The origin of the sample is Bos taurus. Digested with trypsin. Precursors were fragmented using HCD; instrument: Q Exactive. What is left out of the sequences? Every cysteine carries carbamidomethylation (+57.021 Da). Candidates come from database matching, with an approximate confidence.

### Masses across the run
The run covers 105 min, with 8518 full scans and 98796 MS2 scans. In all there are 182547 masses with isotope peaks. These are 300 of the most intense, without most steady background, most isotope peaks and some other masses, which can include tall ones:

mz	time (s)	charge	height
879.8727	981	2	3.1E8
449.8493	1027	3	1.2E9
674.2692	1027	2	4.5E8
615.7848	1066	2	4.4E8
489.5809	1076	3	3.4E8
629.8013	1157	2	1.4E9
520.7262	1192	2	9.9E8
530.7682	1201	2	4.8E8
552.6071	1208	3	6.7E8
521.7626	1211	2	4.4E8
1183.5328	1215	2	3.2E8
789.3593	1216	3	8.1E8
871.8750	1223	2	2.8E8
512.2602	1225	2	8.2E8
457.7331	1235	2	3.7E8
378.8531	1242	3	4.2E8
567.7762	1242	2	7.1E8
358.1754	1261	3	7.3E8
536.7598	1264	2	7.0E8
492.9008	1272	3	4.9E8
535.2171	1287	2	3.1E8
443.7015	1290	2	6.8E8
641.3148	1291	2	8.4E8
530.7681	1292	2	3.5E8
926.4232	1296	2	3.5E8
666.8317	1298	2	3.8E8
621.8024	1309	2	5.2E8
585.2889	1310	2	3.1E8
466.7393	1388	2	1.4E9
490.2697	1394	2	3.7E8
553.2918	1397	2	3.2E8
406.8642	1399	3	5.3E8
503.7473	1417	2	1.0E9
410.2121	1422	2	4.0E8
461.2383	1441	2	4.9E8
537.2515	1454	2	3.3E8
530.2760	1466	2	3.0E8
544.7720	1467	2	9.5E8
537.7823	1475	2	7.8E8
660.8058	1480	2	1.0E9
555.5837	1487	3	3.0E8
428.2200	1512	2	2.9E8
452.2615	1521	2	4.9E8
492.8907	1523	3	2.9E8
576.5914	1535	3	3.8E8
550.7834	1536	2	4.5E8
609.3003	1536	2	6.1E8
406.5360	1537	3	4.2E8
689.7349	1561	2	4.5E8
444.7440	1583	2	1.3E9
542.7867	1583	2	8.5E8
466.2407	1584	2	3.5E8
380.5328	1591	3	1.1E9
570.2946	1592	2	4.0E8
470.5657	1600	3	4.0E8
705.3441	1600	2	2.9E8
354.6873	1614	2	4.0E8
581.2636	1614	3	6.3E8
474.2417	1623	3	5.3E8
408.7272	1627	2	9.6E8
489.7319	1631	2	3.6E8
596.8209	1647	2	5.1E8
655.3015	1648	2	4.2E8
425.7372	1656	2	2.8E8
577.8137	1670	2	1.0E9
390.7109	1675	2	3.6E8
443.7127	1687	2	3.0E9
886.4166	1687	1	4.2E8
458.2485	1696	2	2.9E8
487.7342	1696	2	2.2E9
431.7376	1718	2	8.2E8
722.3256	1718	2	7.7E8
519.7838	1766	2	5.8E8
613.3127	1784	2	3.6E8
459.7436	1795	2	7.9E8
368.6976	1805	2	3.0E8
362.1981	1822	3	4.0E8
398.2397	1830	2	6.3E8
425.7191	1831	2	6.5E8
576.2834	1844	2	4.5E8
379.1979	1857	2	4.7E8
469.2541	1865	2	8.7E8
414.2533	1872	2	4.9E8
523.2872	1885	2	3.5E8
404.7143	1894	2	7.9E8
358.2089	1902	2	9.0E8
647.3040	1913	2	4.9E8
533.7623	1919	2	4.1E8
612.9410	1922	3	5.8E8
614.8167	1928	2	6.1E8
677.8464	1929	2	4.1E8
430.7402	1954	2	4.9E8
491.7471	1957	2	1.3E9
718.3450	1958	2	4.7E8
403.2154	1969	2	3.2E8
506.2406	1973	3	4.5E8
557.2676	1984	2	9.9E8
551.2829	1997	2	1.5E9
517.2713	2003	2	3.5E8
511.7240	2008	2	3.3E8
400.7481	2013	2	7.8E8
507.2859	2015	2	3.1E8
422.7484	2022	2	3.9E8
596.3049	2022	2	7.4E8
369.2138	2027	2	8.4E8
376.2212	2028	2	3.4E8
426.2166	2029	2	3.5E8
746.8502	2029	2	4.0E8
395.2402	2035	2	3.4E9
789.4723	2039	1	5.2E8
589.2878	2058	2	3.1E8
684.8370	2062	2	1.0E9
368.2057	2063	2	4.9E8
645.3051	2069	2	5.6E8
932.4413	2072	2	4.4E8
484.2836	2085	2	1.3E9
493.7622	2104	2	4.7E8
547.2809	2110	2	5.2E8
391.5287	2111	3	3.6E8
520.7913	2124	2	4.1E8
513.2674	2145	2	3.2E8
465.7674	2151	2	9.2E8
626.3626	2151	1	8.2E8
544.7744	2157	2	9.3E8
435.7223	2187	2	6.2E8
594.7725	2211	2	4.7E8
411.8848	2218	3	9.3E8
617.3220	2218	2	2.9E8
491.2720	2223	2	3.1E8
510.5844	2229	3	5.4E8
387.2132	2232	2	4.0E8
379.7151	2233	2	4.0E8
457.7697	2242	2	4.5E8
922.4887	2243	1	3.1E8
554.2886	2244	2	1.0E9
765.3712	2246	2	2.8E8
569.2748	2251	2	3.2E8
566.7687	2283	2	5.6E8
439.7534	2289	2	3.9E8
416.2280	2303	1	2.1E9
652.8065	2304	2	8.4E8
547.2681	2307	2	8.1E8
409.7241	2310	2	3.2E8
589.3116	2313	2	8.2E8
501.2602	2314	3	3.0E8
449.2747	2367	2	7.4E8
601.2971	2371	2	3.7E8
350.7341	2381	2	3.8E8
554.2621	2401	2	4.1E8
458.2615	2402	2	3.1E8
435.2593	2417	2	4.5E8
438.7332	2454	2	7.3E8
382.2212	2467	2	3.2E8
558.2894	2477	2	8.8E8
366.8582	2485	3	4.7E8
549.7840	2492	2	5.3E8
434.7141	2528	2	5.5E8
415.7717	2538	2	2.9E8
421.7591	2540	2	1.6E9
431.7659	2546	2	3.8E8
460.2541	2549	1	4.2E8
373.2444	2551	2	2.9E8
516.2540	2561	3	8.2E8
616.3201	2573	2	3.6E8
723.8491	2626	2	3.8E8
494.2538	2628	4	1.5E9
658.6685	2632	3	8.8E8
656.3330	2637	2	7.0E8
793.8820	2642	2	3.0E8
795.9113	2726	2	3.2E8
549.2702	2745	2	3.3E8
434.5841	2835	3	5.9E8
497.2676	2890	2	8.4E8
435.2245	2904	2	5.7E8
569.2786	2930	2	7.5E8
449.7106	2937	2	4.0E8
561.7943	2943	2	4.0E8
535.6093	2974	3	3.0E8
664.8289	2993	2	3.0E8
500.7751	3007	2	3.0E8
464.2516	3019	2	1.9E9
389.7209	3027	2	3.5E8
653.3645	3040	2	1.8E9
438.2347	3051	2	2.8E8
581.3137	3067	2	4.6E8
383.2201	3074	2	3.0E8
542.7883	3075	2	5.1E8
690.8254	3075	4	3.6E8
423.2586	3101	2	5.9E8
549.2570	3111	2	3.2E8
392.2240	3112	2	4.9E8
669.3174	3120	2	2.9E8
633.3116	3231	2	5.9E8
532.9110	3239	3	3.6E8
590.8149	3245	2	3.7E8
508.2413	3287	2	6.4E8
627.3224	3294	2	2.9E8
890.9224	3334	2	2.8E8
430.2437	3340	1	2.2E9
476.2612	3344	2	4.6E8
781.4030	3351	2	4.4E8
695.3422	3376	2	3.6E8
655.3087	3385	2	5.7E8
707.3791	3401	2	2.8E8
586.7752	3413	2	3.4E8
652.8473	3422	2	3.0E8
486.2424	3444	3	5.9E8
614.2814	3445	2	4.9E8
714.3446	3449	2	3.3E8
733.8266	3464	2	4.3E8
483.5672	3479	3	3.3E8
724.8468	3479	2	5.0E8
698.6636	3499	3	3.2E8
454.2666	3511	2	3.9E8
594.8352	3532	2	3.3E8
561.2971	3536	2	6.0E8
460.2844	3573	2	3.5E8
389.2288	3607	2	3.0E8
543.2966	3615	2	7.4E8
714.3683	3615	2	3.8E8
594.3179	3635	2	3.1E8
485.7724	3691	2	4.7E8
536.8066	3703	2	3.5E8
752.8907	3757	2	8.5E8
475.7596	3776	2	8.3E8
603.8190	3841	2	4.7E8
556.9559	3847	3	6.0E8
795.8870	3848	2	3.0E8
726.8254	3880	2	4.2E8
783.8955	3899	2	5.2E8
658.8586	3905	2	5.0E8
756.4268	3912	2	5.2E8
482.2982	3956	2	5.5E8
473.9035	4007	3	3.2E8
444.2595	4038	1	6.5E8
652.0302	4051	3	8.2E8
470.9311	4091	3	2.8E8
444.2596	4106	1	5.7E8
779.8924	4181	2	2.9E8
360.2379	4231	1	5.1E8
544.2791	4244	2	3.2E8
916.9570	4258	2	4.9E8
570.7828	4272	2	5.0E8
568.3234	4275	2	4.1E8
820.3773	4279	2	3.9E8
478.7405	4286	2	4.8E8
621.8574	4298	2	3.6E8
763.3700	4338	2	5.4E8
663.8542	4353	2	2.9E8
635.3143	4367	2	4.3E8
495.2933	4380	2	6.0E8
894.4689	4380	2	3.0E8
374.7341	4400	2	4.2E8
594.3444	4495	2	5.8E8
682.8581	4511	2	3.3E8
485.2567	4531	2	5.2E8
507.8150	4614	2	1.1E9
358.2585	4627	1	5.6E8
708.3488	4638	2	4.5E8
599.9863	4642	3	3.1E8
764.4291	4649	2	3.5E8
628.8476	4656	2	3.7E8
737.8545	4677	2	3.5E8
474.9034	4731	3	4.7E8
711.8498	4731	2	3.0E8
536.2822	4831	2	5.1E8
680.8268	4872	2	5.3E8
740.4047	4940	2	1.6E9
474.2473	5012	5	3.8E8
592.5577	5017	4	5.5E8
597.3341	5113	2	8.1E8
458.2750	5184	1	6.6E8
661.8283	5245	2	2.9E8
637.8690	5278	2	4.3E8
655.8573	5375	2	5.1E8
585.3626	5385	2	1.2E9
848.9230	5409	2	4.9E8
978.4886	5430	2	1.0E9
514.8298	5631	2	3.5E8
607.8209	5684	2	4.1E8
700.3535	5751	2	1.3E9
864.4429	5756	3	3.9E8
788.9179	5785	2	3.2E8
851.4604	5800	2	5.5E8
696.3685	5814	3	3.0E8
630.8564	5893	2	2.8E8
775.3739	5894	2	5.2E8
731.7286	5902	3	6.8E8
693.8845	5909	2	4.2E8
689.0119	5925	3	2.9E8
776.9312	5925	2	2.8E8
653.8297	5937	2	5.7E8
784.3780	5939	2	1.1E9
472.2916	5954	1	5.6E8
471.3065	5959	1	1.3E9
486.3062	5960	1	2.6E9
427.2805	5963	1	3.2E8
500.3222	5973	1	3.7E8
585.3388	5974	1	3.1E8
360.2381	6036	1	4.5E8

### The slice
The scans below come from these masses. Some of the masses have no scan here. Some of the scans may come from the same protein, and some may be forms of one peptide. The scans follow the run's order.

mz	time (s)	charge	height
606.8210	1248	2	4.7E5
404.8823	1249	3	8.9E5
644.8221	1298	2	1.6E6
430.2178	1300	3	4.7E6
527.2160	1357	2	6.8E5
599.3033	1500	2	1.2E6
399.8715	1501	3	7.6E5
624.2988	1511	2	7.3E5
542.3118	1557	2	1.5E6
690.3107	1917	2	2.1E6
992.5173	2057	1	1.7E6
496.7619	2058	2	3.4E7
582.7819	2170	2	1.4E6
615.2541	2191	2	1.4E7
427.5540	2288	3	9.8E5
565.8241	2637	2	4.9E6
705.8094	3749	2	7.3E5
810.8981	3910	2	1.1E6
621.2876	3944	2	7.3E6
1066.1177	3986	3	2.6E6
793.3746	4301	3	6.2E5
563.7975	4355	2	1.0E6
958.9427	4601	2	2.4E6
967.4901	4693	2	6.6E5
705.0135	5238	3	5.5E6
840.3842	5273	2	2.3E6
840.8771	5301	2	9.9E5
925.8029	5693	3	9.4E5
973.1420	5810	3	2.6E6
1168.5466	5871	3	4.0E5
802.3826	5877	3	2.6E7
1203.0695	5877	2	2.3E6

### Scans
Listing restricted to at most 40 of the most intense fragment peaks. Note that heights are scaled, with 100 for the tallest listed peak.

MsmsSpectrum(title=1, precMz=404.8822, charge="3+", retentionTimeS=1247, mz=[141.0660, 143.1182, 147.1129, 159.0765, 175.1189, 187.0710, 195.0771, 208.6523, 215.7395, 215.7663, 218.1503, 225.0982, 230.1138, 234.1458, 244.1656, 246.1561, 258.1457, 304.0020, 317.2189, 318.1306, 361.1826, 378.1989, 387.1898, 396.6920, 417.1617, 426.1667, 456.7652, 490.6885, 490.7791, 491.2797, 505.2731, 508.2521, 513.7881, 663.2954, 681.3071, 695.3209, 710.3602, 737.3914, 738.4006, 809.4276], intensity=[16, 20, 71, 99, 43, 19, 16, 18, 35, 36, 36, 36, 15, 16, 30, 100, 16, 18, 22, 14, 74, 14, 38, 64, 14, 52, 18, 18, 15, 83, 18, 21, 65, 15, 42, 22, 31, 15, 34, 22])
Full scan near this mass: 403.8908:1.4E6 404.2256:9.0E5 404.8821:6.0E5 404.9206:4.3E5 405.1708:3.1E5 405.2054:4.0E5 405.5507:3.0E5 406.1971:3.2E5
Fragment annotation: 147.1129: y1+ +K | 218.1503: y2+ +A | 317.2189: y3+ +V | 244.1656: y5++ +AV | 456.7652: y9++ | 513.7881: y10++ +N | 187.0710: b2+ +DA | 505.2731: y10-NH3++ | 159.0765: a2+
Likeliest peptide: DANGRPDAVVAK (0.99)
Protein: Ubiquitin carboxyl-terminal hydrolase 4 (USP4, A6QR55)

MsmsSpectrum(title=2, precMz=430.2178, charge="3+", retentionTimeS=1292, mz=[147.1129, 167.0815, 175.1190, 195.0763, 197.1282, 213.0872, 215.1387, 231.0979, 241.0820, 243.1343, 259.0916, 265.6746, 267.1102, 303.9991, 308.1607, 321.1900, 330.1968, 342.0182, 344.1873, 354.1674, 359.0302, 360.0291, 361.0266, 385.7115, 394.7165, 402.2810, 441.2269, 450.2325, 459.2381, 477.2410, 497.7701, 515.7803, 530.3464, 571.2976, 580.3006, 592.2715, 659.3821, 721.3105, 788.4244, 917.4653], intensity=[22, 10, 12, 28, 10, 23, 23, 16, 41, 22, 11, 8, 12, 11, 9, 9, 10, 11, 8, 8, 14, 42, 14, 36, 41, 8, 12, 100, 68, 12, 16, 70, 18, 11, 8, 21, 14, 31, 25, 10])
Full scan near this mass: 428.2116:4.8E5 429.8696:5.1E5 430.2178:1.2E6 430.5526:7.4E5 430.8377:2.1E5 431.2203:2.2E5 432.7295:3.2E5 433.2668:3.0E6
Fragment annotation: 147.1129: y1+ +K | 402.2810: y3+ +RV | 530.3464: y4+ +Q | 265.6746: y4++ | 659.3821: y5+ +E | 330.1968: y5++ | 788.4244: y6+ +E | 394.7165: y6++ | 917.4653: y7+ +E | 459.2381: y7++ | 515.7803: y8++ +L | 344.1873: y8+++ | 580.3006: y9++ +E | 259.0916: b2+ +EE | 321.1900: y5-H2O++ | 385.7115: y6-H2O++ | 450.2325: y7-H2O++ | 571.2976: y9-H2O++ | 241.0820: b2-H2O+ | 354.1674: b3-H2O+ | 231.0979: a2+ | 215.1387: int. EL-CO | 243.1343: int. EL
Likeliest peptide: EELEEEQRVK (0.99)
Protein: Matrix-remodeling-associated protein 7 helical domain-containing protein (MXRA7, A0A3Q1MG99)

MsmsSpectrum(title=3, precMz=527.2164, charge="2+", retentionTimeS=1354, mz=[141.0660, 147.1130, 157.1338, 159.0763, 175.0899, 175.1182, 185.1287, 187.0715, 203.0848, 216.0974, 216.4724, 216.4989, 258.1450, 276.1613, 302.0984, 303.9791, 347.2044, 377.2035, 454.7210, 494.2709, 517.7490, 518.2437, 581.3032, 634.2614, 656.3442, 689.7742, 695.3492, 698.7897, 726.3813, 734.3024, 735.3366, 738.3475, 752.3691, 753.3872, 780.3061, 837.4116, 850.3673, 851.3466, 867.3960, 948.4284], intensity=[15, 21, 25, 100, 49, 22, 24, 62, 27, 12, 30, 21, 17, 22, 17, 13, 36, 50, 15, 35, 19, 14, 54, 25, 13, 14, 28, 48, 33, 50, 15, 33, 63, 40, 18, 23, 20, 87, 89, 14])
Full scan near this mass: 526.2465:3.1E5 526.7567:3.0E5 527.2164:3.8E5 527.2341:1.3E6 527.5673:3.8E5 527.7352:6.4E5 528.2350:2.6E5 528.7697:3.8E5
Fragment annotation: 147.1130: y1+ +K | 780.3061: y6+ | 851.3466: y7+ +A | 203.0848: b2+ +AM | 258.1450: y2-H2O+ | 175.0899: a2+
Likeliest peptide: AMAEEMN[+0.9840]EK (0.55); something unlisted (0.45)
Protein: Caveolin-1 (CAV1, P79132), if the peptide is right

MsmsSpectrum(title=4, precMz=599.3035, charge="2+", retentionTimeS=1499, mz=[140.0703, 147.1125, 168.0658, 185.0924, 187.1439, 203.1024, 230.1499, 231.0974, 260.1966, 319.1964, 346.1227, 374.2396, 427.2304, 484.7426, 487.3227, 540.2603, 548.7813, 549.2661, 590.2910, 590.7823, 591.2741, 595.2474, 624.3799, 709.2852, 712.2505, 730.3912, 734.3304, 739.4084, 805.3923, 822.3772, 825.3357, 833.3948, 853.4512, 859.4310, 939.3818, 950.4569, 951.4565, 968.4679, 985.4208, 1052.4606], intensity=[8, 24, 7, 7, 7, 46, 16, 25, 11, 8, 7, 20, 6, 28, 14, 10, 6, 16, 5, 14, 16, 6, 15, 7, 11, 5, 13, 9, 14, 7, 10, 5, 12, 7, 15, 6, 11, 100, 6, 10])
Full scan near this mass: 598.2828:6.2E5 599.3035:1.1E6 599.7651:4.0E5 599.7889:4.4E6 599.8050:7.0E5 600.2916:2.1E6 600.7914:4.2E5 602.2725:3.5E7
Fragment annotation: 147.1125: y1+ +K | 319.1964: y3+ +TA | 805.3923: y7+ | 968.4679: y8+ +Y | 548.7813: y9++ +K | 230.1499: b2+ +TK | 950.4569: y8-H2O+ | 540.2603: y9-NH3++ | 590.2910: precursor-H2O++ | 590.7823: precursor-NH3++
Likeliest peptide: TKYDEEITAK (0.99)
Protein: Protein CASP (CUX1, A0AAA9SJ86)

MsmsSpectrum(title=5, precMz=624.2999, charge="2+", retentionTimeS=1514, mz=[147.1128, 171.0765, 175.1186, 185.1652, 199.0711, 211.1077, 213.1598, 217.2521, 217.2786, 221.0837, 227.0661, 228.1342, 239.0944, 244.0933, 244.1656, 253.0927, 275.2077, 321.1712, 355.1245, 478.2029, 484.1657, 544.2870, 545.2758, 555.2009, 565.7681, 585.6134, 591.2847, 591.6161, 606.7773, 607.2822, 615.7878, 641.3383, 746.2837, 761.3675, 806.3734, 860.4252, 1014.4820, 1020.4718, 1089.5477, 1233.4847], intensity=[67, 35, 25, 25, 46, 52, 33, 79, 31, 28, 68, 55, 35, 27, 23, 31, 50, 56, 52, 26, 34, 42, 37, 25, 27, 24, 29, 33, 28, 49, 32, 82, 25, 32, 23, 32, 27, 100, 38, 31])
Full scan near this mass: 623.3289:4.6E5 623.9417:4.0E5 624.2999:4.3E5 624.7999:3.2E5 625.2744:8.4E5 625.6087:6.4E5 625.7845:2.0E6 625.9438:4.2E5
Fragment annotation: 147.1128: y1+ +K | 761.3675: y6+ | 1020.4718: y8+ +CV | 228.1342: b2+ +VQ | 211.1077: b2-NH3+ | 615.7878: precursor-NH3++
Likeliest peptide: VQCVQEVEEK (0.90)
Protein: Programmed cell death 7 (PDCD7, E1B9C4)

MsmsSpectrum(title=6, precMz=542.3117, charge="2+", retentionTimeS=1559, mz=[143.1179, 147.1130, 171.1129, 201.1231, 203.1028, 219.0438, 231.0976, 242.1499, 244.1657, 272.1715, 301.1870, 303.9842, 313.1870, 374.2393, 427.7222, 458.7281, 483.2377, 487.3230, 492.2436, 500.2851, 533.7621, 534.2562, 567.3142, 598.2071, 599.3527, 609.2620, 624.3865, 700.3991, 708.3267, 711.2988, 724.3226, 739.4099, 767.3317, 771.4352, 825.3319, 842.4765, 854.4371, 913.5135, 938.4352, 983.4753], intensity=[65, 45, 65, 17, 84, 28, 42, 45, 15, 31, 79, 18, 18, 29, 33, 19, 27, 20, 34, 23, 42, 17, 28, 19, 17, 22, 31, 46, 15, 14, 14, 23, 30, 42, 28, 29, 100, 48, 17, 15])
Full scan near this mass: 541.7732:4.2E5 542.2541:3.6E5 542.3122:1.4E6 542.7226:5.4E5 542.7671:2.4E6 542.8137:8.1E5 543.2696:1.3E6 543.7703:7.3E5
Fragment annotation: 147.1130: y1+ +K | 301.1870: y3+ +PG | 500.2851: y5+ +AQ | 599.3527: y6+ +V | 700.3991: y7+ +T | 771.4352: y8+ +A | 842.4765: y9+ +A | 913.5135: y10+ +A | 171.1129: b2+ +AV | 242.1499: b3+ +A | 313.1870: b4+ +A | 143.1179: a2+
Likeliest peptide: AVAAATVAQPGK (0.99)
Protein: Ribosome biogenesis protein BOP1 (BOP1, A0AAA9RTS3)

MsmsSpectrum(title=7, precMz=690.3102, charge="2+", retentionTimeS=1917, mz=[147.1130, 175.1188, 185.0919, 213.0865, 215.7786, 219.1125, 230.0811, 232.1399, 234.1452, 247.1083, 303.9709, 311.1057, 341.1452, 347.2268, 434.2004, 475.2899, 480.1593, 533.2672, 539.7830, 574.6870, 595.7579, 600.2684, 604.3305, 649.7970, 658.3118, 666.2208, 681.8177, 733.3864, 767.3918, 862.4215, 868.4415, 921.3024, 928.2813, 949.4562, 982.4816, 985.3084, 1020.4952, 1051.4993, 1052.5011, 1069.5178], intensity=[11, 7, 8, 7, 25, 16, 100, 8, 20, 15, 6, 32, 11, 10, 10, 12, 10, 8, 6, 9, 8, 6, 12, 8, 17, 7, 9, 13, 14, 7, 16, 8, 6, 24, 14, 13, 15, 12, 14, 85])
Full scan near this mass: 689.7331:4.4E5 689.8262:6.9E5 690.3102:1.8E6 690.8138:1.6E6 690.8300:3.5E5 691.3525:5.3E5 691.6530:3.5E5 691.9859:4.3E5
Fragment annotation: 147.1130: y1+ +K | 234.1452: y2+ +S | 347.2268: y3+ +L | 475.2899: y4+ +Q | 604.3305: y5+ +E | 767.3918: y6+ +Y | 868.4415: y7+ +T | 982.4816: y8+ +N | 1069.5178: y9+ +S | 311.1057: b2+ +YM[+15.9949] | 1051.4993: y9-H2O+ | 600.2684: y10-NH3++ | 247.1083: b2-CH4SO+ | 658.3118: precursor-CH4SO++ | 1052.5011: y9-H2O+ M+1
Likeliest peptide: YM[+15.9949]SNTYEQLSK (0.99)
Protein: Ubiquitin carboxyl-terminal hydrolase 4 (USP4, A6QR55)

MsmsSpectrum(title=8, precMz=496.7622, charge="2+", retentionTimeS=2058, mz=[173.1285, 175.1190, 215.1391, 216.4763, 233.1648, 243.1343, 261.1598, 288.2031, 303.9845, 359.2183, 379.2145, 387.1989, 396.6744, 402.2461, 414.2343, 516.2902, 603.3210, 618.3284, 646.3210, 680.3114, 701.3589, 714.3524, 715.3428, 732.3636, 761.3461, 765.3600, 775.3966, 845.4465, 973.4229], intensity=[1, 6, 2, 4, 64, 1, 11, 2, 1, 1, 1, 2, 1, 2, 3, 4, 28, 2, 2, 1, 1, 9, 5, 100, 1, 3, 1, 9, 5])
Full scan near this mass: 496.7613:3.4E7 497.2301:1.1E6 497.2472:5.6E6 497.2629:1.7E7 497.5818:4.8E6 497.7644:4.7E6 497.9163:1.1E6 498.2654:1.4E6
Fragment annotation: 175.1190: y1+ +R | 288.2031: y2+ +L | 402.2461: y3+ +N | 516.2902: y4+ +N | 603.3210: y5+ +S | 732.3636: y6+ +E | 845.4465: y7+ +I | 261.1598: b2+ +FI | 714.3524: y6-H2O+ | 715.3428: y6-NH3+ | 233.1648: a2+ | 215.1391: int. IE-CO | 243.1343: int. IE
Likeliest peptide: FIESNNLR (0.99)
Protein: Endoplasmic reticulum resident protein 27 (ERP27, Q32L47)

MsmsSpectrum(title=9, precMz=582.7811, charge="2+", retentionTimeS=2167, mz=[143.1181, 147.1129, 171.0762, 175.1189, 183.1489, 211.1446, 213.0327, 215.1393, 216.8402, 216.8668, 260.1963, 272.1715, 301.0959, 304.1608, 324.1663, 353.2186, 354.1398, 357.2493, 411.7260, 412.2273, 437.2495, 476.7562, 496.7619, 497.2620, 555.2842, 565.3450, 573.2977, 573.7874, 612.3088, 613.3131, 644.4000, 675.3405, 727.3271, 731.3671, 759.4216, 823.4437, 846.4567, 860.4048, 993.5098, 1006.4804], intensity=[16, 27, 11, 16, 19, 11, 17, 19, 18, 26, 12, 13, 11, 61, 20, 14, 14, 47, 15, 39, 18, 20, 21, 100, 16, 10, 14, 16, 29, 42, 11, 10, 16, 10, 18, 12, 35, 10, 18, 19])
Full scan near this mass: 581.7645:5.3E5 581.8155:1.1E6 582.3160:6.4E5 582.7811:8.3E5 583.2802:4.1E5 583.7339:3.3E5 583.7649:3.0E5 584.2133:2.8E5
Fragment annotation: 147.1129: y1+ +K | 260.1963: y2+ +L | 357.2493: y3+ +P | 644.4000: y6+ +SSL | 759.4216: y7+ +D | 846.4567: y8+ +S | 1006.4804: y9+ +C | 301.0959: b3-H2O+
Likeliest peptide: GTCSDSSLPLK (0.99)
Protein: CD93 molecule (CD93, E1BGJ5)

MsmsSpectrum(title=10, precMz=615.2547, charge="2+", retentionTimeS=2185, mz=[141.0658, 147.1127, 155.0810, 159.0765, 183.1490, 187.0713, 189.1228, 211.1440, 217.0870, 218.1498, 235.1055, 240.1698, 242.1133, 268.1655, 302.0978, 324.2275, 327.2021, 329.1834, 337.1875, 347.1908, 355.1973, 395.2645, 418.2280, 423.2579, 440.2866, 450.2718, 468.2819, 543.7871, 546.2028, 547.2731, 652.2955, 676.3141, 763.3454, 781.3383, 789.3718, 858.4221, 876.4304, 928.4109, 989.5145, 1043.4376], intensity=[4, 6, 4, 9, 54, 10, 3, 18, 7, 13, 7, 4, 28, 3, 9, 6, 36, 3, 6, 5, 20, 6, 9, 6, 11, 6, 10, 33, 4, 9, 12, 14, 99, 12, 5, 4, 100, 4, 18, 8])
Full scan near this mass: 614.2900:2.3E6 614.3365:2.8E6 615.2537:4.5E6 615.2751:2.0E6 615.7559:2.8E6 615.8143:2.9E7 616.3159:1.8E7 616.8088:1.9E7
Fragment annotation: 147.1127: y1+ +K | 652.2955: y6+ | 781.3383: y7+ +E | 928.4109: y8+ +F | 1043.4376: y9+ +D | 187.0713: b2+ +GE | 302.0978: b3+ +D | 159.0765: a2+
Likeliest peptide: GEDFESMDATK (0.90)
Protein: Endoplasmic reticulum resident protein 27 (ERP27, Q32L47)
Likely co-fragmented peptide: SGPILSEEAEAK, 2+, precursor 615.81. Ions: 218.1498: y2+ | 242.1133: b3+ | 347.1908: y3+ | 355.1973: b4+ | 418.2280: y4+ | 468.2819: b5+ | 547.2731: y5+ | 676.3141: y6+ | 763.3454: y7+ | 876.4304: y8+ | 989.5145: y9+

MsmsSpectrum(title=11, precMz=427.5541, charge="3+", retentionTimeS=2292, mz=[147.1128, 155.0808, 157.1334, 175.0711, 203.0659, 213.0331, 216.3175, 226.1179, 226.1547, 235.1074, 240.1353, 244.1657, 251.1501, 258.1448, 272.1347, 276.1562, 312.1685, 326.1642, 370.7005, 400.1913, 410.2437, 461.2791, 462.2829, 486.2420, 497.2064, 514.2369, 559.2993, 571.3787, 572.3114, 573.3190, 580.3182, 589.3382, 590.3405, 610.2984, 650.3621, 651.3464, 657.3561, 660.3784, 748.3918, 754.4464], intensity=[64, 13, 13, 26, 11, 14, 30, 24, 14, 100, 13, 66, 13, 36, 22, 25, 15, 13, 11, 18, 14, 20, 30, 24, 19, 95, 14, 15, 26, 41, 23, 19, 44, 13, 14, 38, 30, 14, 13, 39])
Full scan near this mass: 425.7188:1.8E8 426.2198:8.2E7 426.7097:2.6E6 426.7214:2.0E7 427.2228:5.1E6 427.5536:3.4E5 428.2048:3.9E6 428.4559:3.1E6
Fragment annotation: 147.1128: y1+ +K | 276.1562: y2+ +E | 660.3784: y5+ +DIR | 559.2993: y9++ | 258.1448: y2-H2O+
Likeliest peptide: YSLEQDIREK (0.90)
Protein: Epidermal growth factor receptor substrate 15-like 1 (EPS15L1, A0A3Q1MMI6)

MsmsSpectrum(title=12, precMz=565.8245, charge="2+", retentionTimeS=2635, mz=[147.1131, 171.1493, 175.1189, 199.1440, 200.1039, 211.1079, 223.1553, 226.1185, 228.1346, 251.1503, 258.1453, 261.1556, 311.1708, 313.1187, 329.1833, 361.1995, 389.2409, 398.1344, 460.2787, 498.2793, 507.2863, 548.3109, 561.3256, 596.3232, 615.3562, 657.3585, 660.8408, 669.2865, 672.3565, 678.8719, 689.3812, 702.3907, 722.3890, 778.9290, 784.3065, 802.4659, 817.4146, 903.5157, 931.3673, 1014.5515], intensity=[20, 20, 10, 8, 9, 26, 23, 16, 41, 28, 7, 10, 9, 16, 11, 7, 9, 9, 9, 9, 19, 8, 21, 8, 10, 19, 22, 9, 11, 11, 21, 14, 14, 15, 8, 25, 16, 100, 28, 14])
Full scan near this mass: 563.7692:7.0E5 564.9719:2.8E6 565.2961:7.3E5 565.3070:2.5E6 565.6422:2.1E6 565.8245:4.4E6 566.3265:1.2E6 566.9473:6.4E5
Fragment annotation: 147.1131: y1+ +K | 389.2409: y3+ +LE | 460.2787: y4+ +A | 561.3256: y5+ +T | 689.3812: y6+ +Q | 802.4659: y7+ +L | 903.5157: y8+ +T | 228.1346: b2+ +VQ | 329.1833: b3+ +T | 258.1453: y2-H2O+ | 672.3565: y6-NH3+ | 1014.5515: y9-NH3+ | 507.2863: y9-H2O++ | 211.1079: b2-NH3+ | 311.1708: b3-H2O+
Likeliest peptide: VQTLQTALEK (0.99)
Protein: Protein CASP (CUX1, A0AAA9SJ86)
Likely co-fragmented peptide: AGALDSGLGNVR, 2+, precursor 565.30. Ions: 175.1189: y1+ | 200.1039: b3+ | 615.3562: y6+ | 702.3907: y7+ | 817.4146: y8+

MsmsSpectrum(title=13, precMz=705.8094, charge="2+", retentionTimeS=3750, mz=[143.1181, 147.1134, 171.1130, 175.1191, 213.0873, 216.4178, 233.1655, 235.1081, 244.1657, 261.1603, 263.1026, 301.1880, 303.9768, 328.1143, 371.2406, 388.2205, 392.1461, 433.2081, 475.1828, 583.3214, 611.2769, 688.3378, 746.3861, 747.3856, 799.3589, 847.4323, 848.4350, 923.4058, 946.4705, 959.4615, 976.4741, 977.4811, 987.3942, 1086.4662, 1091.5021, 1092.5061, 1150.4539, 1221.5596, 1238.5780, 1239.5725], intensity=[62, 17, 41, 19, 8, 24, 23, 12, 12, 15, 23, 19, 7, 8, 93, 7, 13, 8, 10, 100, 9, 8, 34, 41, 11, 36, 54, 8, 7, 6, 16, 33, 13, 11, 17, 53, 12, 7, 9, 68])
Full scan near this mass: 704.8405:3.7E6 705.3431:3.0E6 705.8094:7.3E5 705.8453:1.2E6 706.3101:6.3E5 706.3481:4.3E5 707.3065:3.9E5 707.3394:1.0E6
Fragment annotation: 147.1134: y1+ +K | 987.3942: y9+ | 1150.4539: y10+ +Y | 261.1603: b2+ +LF | 1086.4662: y10-CH4SO+ | 233.1655: a2+
Likeliest peptide: LFYGM[+15.9949]SSEMAMK (0.40); LFYGMSSEM[+15.9949]AMK (0.25); LFYGMSSEMAM[+15.9949]K (0.25)
Protein: GMP reductase 2 (GMPR2, Q32L93)
Likely co-fragmented peptide: AVFDETYPDPVR, 2+, precursor 704.84. Ions: 171.1130: b2+ | 175.1191: y1+ | 371.2406: y3+ | 433.2081: b4+ | 583.3214: y5+ | 746.3861: y6+ | 847.4323: y7+ | 976.4741: y8+ | 1091.5021: y9+

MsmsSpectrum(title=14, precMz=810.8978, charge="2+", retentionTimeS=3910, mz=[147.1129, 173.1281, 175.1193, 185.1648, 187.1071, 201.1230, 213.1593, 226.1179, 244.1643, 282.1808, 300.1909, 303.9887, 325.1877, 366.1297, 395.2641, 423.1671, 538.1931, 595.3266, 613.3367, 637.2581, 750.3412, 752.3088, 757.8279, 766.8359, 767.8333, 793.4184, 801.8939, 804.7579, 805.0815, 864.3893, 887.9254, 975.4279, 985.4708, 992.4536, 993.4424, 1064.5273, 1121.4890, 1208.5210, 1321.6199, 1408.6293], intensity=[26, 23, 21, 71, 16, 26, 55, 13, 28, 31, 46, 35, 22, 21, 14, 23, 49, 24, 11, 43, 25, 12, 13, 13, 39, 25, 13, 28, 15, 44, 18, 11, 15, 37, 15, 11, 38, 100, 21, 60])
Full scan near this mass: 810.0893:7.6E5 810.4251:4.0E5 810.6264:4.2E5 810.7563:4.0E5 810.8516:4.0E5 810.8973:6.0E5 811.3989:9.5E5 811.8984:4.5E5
Fragment annotation: -
Likeliest peptide: no confident match

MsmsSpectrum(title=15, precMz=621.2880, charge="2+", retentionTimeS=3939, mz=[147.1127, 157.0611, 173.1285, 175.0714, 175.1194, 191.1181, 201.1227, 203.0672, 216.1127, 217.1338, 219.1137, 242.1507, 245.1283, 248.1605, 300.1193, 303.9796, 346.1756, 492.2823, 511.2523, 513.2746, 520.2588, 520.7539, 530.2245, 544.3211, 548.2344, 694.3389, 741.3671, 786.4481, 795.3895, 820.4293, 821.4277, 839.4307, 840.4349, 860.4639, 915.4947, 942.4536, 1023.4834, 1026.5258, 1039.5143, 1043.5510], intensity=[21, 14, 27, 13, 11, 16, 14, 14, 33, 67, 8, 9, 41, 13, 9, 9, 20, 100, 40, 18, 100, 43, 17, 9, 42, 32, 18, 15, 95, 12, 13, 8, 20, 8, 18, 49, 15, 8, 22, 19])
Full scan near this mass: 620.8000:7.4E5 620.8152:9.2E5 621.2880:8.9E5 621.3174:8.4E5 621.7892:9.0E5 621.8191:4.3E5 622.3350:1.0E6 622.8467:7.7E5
Fragment annotation: 147.1127: y1+ +K | 248.1605: y2+ +T | 492.2823: y4+ +PF | 694.3389: y6+ +SD | 795.3895: y7+ +T | 942.4536: y8+ +F | 1039.5143: y9+ +P | 520.2588: y9++ | 203.0672: b2+ +SD | 300.1193: b3+ +P | 548.2344: b5+ +FT | 511.2523: y9-H2O++ | 530.2245: b5-H2O+ | 175.0714: a2+ | 217.1338: int. PF-CO | 245.1283: int. PF | 346.1756: int. PFT
Likeliest peptide: SDPFTSDPFTK (0.99)
Protein: Epidermal growth factor receptor substrate 15-like 1 (EPS15L1, A0A3Q1MMI6)

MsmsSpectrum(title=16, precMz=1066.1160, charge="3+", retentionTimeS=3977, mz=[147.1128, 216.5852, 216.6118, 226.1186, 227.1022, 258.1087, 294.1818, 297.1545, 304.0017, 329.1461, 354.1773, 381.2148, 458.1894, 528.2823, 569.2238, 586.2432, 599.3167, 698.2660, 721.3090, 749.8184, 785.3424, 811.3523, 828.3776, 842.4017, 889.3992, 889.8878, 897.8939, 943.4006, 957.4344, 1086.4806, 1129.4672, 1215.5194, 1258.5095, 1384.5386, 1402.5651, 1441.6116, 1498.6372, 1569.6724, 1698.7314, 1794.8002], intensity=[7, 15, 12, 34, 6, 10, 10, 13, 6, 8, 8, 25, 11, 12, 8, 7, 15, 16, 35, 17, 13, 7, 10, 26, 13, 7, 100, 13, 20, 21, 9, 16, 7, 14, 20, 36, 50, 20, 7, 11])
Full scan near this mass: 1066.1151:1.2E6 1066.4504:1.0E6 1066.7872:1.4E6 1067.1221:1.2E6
Fragment annotation: 147.1128: y1+ +K | 294.1818: y2+ +F | 381.2148: y3+ +S | 528.2823: y4+ +F | 599.3167: y5+ +A | 842.4017: y8+ +GGE | 957.4344: y9+ +D | 1086.4806: y10+ +E | 1215.5194: y11+ +E | 1441.6116: y13+ +PE | 721.3090: y13++ | 1498.6372: y14+ +G | 749.8184: y14++ | 1569.6724: y15+ +A | 785.3424: y15++ | 1794.8002: y17+ +PQ | 897.8939: y17++ | 258.1087: b2+ +QE | 329.1461: b3+ +A | 458.1894: b4+ +E | 586.2432: b5+ +Q | 828.3776: b7+ +EL | 943.4006: b8+ +D | 1129.4672: b10+ +GE | 1258.5095: b11+ +E | 1402.5651: b13+ +GS | 1698.7314: b16+ +PQA | 569.2238: b5-NH3+ | 698.2660: b6-NH3+ | 811.3523: b7-NH3+ | 1384.5386: b13-H2O+ | 226.1186: int. PQ | 227.1022: int. PE | 297.1545: int. PQA | 354.1773: int. PQAG
Likeliest peptide: QEAEQELDGEEGSPQAGPEEEDGGEAFSFK (0.99)
Protein: Matrix-remodeling-associated protein 7 helical domain-containing protein (MXRA7, A0A3Q1MG99)

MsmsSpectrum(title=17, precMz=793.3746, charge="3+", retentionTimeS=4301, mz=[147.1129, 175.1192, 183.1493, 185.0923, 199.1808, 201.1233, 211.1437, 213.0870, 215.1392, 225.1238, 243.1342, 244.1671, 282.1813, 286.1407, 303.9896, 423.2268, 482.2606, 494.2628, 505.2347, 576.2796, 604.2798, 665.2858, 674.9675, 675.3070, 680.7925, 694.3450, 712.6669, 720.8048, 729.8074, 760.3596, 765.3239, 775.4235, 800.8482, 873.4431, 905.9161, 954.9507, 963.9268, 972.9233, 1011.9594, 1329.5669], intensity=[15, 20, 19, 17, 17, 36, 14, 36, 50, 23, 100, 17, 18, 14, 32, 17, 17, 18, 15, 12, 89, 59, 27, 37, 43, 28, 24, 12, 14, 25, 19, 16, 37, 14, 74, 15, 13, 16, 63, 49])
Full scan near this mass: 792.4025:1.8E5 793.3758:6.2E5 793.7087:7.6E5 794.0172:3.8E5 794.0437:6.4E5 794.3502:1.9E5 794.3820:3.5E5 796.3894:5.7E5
Fragment annotation: 175.1192: y1+ +R | 505.2347: y5+ | 576.2796: y6+ +A | 1329.5669: y13+ | 665.2858: y13++ | 729.8074: y14++ +E | 765.3239: y15++ +A | 800.8482: y16++ +A | 905.9161: y18++ +PL | 1011.9594: y20++ +PD | 674.9675: y20+++ | 712.6669: y21+++ +L | 243.1342: b2+ +EL | 720.8048: y14-H2O++ | 225.1238: b2-H2O+ | 215.1392: a2+ | 183.1493: int. LP-CO | 185.0923: int. PS | 211.1437: int. LP | 213.0870: int. PD | 282.1813: int. PLA | 423.2268: int. LPDP | 482.2606: int. PLAAE | 494.2628: int. PDPLA | 675.3070: y20+++ M+1
Likeliest peptide: ELLPDPLAAEPSESESHAGTGDR (0.90)
Protein: R3H domain and coiled-coil containing 1 (R3HCC1, F1MFT2)

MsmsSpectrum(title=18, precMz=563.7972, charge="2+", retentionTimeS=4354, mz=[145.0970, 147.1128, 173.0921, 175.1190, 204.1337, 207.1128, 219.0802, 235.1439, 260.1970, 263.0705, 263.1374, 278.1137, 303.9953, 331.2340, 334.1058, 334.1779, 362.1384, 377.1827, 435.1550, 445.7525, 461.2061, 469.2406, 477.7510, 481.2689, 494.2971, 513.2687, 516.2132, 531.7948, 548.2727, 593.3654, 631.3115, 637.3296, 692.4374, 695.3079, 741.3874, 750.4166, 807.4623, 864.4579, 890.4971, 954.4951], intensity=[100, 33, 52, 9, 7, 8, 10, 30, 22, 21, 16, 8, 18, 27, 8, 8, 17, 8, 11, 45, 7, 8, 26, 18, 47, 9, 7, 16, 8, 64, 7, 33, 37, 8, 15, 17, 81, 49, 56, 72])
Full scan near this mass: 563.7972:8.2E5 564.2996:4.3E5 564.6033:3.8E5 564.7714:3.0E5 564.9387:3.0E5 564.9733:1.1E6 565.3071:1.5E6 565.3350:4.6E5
Fragment annotation: 175.1190: y1+ +R | 637.3296: y5+ | 750.4166: y6+ +I | 864.4579: y7+ +N | 263.1374: b2+ +VY | 377.1827: b3+ +N | 235.1439: a2+
Likeliest peptide: VYNISEFVR (0.99)
Protein: Acyl-CoA (8-3)-desaturase (FADS1, A0A3Q1N8B0)

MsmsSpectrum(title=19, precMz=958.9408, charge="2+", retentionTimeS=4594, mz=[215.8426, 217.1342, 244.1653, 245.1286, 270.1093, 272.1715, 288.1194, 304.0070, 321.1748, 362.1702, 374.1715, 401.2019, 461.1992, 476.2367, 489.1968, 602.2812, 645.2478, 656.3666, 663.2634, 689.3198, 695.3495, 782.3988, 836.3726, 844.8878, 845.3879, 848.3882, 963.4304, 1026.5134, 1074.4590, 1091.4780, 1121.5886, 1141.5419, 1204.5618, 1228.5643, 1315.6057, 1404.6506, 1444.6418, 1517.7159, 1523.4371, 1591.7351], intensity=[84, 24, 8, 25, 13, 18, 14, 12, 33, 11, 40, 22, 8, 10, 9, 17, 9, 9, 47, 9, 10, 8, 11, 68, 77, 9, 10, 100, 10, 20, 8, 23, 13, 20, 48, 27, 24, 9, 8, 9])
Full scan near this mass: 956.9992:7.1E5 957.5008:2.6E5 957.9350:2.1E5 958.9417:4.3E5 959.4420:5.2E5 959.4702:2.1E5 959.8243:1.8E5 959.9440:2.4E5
Fragment annotation: 321.1748: y3+ +SSK | 695.3495: y7+ | 782.3988: y8+ +S | 1026.5134: y10+ +PF | 1141.5419: y11+ +D | 1228.5643: y12+ +S | 1315.6057: y13+ +S | 1444.6418: y14+ +E | 1591.7351: y15+ +F | 844.8878: y16++ +P | 602.2812: b5+ | 689.3198: b6+ +S | 836.3726: y16-NH3++ | 217.1342: int. PF-CO | 245.1286: int. PF | 374.1715: int. PFE | 489.1968: int. DPFE | 663.2634: int. PFESSD | 845.3879: y16++ M+1
Likeliest peptide: LDPFESSDPFSSSTVSSK (0.99)
Protein: Epidermal growth factor receptor substrate 15-like 1 (EPS15L1, A0A3Q1MMI6)

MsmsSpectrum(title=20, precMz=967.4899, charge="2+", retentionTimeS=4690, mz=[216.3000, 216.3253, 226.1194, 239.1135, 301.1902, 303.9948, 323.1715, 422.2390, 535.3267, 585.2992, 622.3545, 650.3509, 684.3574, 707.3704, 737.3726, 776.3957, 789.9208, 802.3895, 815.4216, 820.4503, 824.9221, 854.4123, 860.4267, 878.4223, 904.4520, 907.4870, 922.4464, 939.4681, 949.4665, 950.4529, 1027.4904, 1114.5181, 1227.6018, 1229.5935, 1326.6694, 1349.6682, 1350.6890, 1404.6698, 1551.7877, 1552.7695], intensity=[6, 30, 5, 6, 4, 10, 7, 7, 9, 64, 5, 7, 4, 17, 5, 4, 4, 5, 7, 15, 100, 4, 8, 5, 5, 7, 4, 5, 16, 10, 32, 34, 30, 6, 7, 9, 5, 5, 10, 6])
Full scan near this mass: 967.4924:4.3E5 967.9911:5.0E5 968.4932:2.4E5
Fragment annotation: 585.2992: y5+ | 684.3574: y6+ +V | 1027.4904: y9+ +PDM | 1114.5181: y10+ +S | 1227.6018: y11+ +L | 1326.6694: y12+ +V | 1551.7877: y14+ +PQ | 776.3957: y14++ | 824.9221: y15++ +P | 707.3704: b7+ | 820.4503: b8+ +L | 907.4870: b9+ +S | 1349.6682: b13+ | 226.1194: int. PQ | 323.1715: int. PPQ | 422.2390: int. PPQV | 535.3267: int. PPQVL | 622.3545: int. PPQVLS
Likeliest peptide: GIDPPQVLSPDMVPPSER (0.99)
Protein: Epidermal growth factor receptor substrate 15-like 1 (EPS15L1, A0A3Q1MMI6)

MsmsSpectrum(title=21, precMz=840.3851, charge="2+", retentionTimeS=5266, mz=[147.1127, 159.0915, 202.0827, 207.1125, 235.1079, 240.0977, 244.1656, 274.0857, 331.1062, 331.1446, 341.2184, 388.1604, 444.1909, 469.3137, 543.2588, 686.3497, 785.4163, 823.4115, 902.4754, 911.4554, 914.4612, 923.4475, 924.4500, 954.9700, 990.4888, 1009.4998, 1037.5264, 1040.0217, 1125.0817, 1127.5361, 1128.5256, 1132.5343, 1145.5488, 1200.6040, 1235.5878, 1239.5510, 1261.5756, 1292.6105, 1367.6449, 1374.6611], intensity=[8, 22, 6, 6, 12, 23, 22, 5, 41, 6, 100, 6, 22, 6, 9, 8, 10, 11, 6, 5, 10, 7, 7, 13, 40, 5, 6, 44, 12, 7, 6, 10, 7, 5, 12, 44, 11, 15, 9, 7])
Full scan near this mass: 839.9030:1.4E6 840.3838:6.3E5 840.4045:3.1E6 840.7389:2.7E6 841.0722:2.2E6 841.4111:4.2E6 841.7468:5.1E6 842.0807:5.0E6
Fragment annotation: 147.1127: y1+ +K | 823.4115: y7+ | 1009.4998: y8+ +W | 1235.5878: y10+ +PE | 1292.6105: y11+ +G | 202.0827: b2+ +NS | 388.1604: b3+ +W | 159.0915: imm W
Likeliest peptide: NSWGPEWGWNGYVK (0.90)
Protein: Procathepsin L (CTSL, P25975) (or a close relative)

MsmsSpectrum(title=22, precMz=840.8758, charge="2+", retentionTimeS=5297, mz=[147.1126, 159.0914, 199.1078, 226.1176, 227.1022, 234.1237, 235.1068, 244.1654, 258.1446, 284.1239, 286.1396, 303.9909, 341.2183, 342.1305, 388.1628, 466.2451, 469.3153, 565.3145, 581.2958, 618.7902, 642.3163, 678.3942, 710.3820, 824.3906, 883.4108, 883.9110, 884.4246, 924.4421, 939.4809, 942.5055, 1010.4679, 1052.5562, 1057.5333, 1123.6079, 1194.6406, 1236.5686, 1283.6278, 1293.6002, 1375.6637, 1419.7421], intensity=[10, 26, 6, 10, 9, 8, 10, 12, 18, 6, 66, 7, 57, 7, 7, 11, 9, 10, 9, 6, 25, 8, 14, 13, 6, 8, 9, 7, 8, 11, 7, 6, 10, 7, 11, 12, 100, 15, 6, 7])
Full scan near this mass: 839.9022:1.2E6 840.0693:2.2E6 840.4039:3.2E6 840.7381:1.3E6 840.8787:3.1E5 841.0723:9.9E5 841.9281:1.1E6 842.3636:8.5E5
Relative to scan 21, the neutral mass is about 0.98 Da heavier. The peaks in common include that scan's b3+ and y1+. Moved by the same mass: that scan's y7+ to 824.3906, y8+ to 1010.4679, y10+ to 1236.5686, y11+ to 1293.6002.
Fragment annotation: 147.1126: y1+ +K | 581.2958: y5+ | 824.3906: y7+ +GW | 1010.4679: y8+ +W | 1236.5686: y10+ +PE | 618.7902: y10++ | 1293.6002: y11+ +G | 388.1628: b3+ +NSW | 159.0914: imm W
Likeliest peptide: NSWGPEWGWN[+0.9840]GYVK (0.80); something unlisted (0.20)
Protein: Procathepsin L (CTSL, P25975) (or a close relative), if the peptide is right

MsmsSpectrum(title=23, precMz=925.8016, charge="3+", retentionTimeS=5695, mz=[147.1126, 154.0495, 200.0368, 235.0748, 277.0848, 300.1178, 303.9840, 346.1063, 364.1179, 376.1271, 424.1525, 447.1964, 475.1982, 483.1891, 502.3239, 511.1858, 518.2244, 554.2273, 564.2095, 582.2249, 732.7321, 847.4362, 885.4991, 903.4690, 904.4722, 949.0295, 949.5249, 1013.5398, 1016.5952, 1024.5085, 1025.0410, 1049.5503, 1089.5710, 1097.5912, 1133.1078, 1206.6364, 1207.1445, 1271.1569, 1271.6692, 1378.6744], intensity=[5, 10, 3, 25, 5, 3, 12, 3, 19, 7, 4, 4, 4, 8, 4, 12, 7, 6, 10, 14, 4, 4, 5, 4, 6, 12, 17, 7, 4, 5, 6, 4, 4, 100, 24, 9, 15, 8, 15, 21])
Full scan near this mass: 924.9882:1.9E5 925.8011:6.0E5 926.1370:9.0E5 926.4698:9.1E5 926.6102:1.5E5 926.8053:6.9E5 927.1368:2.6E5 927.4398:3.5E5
Fragment annotation: 147.1126: y1+ +K | 502.3239: y4+ +LLE | 949.0295: y18++ | 1013.5398: y19++ +E | 1097.5912: y21++ +PA | 1133.1078: y22++ +A | 1206.6364: y23++ +F | 1271.1569: y24++ +E | 235.0748: b2+ +SM[+15.9949] | 364.1179: b3+ +E | 511.1858: b4+ +F | 582.2249: b5+ +A | 300.1178: b3-CH4SO+ | 346.1063: b3-H2O+ | 518.2244: b5-CH4SO+ | 564.2095: b5-H2O+ | 483.1891: a4+ | 554.2273: a5+ | 904.4722: precursor-CH4SO+++ | 277.0848: int. M[+15.9949]E | 424.1525: int. M[+15.9949]EF | 949.5249: y18++ M+1 | 1207.1445: y23++ M+1 | 1271.6692: y24++ M+1
Likeliest peptide: SM[+15.9949]EFAPAEGAGTQDASRPLEVLLLEK (0.90)
Protein: Protein CASP (CUX1, A0AAA9SJ86)

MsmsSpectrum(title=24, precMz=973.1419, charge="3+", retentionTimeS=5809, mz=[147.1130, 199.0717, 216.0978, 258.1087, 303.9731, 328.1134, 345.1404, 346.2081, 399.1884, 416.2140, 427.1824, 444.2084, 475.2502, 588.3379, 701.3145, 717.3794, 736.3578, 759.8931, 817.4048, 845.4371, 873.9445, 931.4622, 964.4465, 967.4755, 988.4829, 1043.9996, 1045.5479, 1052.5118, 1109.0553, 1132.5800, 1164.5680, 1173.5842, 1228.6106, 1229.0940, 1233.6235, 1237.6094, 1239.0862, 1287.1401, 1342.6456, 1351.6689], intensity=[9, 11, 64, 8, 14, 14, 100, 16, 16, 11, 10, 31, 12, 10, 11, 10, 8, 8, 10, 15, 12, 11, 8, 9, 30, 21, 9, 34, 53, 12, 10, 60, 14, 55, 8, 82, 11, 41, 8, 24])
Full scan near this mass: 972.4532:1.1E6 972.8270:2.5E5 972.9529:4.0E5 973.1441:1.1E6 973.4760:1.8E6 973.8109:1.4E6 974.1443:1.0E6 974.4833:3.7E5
Fragment annotation: 147.1130: y1+ +K | 346.2081: y3+ +AQ | 475.2502: y4+ +E | 588.3379: y5+ +L | 717.3794: y6+ +E | 845.4371: y7+ +Q | 1045.5479: y9+ +SL | 1132.5800: y10+ +S | 1233.6235: y11+ +T | 759.8931: y13++ +RE | 817.4048: y14++ +D | 873.9445: y15++ +L | 931.4622: y16++ +D | 988.4829: y17++ +N | 1052.5118: y18++ +Q | 1109.0553: y19++ +L | 1173.5842: y20++ +E | 1237.6094: y21++ +Q | 1287.1401: y22++ +V | 1351.6689: y23++ +E | 216.0978: b2+ +TN | 345.1404: b3+ +E | 444.2084: b4+ +V | 701.3145: b6+ +QE | 1043.9996: y18-NH3++ | 1164.5680: y20-H2O++ | 1228.6106: y21-H2O++ | 1229.0940: y21-NH3++ | 1342.6456: y23-H2O++ | 199.0717: b2-NH3+ | 328.1134: b3-NH3+ | 427.1824: b4-NH3+ | 416.2140: a4+ | 258.1087: int. QE
Likeliest peptide: TNEVQELQNDLDRETSSLQELEAQK (0.99)
Protein: Epidermal growth factor receptor substrate 15-like 1 (EPS15L1, A0A3Q1MMI6)

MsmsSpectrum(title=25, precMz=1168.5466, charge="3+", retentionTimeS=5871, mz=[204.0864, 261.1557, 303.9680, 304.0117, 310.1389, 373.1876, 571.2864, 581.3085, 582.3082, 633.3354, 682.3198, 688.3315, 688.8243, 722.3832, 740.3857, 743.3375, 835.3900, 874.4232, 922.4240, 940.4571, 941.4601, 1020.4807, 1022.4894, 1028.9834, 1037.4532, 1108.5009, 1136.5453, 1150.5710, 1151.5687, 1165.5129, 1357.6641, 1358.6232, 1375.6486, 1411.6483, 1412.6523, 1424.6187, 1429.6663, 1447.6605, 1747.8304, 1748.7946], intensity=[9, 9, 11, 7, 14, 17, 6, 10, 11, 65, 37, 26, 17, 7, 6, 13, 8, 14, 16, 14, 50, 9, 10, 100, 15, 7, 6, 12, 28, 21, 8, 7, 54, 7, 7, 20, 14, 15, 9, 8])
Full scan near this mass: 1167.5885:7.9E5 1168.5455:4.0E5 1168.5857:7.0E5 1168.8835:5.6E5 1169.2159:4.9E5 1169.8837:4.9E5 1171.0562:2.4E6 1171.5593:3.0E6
Fragment annotation: 261.1557: y2+ +NK | 633.3354: y5+ +PFQ | 835.3900: y7+ +SD | 922.4240: y8+ +S | 1037.4532: y9+ +D | 1108.5009: y10+ +A | 1165.5129: y11+ +G | 1375.6486: y13+ +PL | 688.3315: y13++ | 1747.8304: y16+ +PFQ | 874.4232: y16++ | 1028.9834: y19++ +PPD | 740.3857: b7+ | 1447.6605: b14+ | 1358.6232: y13-NH3+ | 1020.4807: y19-NH3++ | 722.3832: b7-H2O+ | 1429.6663: b14-H2O+ | 310.1389: int. PPD | 373.1876: int. PFQ | 682.3198: int. PPDPFQ
Likeliest peptide: STPVNQLGSADFTEPPDPFQPLGADSSDPFQNK (0.90)
Protein: Epidermal growth factor receptor substrate 15-like 1 (EPS15L1, A0A3Q1MMI6)

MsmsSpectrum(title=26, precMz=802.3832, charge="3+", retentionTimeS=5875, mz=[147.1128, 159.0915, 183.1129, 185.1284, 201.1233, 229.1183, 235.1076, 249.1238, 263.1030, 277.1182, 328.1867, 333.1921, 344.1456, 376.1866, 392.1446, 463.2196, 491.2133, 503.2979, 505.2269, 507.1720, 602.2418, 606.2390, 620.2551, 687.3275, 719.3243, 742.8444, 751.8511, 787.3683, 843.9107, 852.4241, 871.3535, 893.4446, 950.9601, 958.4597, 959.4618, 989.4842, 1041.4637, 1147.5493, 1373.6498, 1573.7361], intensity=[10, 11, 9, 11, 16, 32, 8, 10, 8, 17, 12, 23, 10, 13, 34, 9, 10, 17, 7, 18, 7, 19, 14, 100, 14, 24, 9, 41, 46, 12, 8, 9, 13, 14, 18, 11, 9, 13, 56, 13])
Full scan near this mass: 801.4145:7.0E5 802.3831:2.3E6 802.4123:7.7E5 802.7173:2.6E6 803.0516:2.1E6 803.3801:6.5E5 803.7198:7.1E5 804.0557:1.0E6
Fragment annotation: 147.1128: y1+ +K | 333.1921: y2+ +W | 503.2979: y4+ +GI | 852.4241: y7+ +SFD | 989.4842: y8+ +H | 1147.5493: y10+ +GT | 1373.6498: y12+ +PE | 687.3275: y12++ | 751.8511: y13++ +E | 1573.7361: y14+ +A | 787.3683: y14++ | 843.9107: y15++ +I | 893.4446: y16++ +V | 950.9601: y17++ +D | 229.1183: b2+ +ID | 376.1866: b3+ +F | 505.2269: b4+ +E | 620.2551: b5+ +D | 719.3243: b6+ +V | 742.8444: y13-H2O++ | 602.2418: b5-H2O+ | 201.1233: a2+ | 185.1284: int. IA | 235.1076: int. SF | 249.1238: int. FE-CO | 263.1030: int. DF | 277.1182: int. FE | 328.1867: int. DVI | 344.1456: int. EDV | 392.1446: int. DFE | 491.2133: int. FEDV | 507.1720: int. DFED | 159.0915: imm W
Likeliest peptide: IDFEDVIAEPEGTHSFDGIWK (0.99)
Protein: Caveolin-1 (CAV1, P79132)

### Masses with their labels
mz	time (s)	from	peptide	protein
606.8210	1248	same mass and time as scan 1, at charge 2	DANGRPDAVVAK	USP4
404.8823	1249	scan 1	DANGRPDAVVAK	USP4
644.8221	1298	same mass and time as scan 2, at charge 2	EELEEEQRVK	MXRA7
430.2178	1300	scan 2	EELEEEQRVK	MXRA7
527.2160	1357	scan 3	AMAEEMN[+0.9840]EK (uncertain)	CAV1, if the peptide is right
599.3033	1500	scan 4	TKYDEEITAK	CUX1
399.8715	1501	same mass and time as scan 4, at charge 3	TKYDEEITAK	CUX1
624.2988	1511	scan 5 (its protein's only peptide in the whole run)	VQCVQEVEEK	PDCD7 (rests on one peptide)
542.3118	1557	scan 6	AVAAATVAQPGK	BOP1
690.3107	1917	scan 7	YM[+15.9949]SNTYEQLSK	USP4
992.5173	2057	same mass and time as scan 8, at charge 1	FIESNNLR	ERP27
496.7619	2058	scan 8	FIESNNLR	ERP27
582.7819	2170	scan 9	GTCSDSSLPLK	CD93
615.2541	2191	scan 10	GEDFESMDATK	ERP27
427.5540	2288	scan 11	YSLEQDIREK	EPS15L1
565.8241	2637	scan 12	VQTLQTALEK	CUX1
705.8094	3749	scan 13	LFYGM[+15.9949]SSEMAMK (site uncertain)	GMPR2
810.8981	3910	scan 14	unknown	-
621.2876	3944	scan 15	SDPFTSDPFTK	EPS15L1
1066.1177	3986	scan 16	QEAEQELDGEEGSPQAGPEEEDGGEAFSFK	MXRA7
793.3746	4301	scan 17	ELLPDPLAAEPSESESHAGTGDR	R3HCC1
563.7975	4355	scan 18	VYNISEFVR	FADS1
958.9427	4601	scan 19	LDPFESSDPFSSSTVSSK	EPS15L1
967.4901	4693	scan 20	GIDPPQVLSPDMVPPSER	EPS15L1
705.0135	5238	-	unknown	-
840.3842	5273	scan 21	NSWGPEWGWNGYVK	CTSL (or a close relative)
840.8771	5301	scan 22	NSWGPEWGWN[+0.9840]GYVK (uncertain)	CTSL (or a close relative), if the peptide is right
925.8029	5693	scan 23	SM[+15.9949]EFAPAEGAGTQDASRPLEVLLLEK	CUX1
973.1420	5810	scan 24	TNEVQELQNDLDRETSSLQELEAQK	EPS15L1
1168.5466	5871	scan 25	STPVNQLGSADFTEPPDPFQPLGADSSDPFQNK	EPS15L1
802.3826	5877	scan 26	IDFEDVIAEPEGTHSFDGIWK	CAV1
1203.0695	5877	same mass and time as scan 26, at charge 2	IDFEDVIAEPEGTHSFDGIWK	CAV1

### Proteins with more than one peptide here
- Scans 1 and 7: 2 peptides of Ubiquitin carboxyl-terminal hydrolase 4 (USP4, A6QR55). These scans cover residues 187-197 and 422-433 of its 963 residues.
- Scans 2 and 16: 2 peptides of Matrix-remodeling-associated protein 7 helical domain-containing protein (MXRA7, A0A3Q1MG99). These scans cover residues 97-126 and 144-153 of its 188 residues.
- Scans 4, 12 and 23: 3 peptides of Protein CASP (CUX1, A0AAA9SJ86). These scans cover residues 297-306, 316-325 and 463-488 of its 766 residues.
- Scans 8 and 10: 2 peptides of Endoplasmic reticulum resident protein 27 (ERP27, Q32L47). These scans cover residues 120-130 and 134-141 of its 272 residues.
- Scans 11, 15, 19, 20, 24 and 25: 6 peptides of Epidermal growth factor receptor substrate 15-like 1 (EPS15L1, A0A3Q1MMI6). These scans cover residues 429-446, 483-492, 500-524, 766-776, 784-801 and 878-910 of its 992 residues.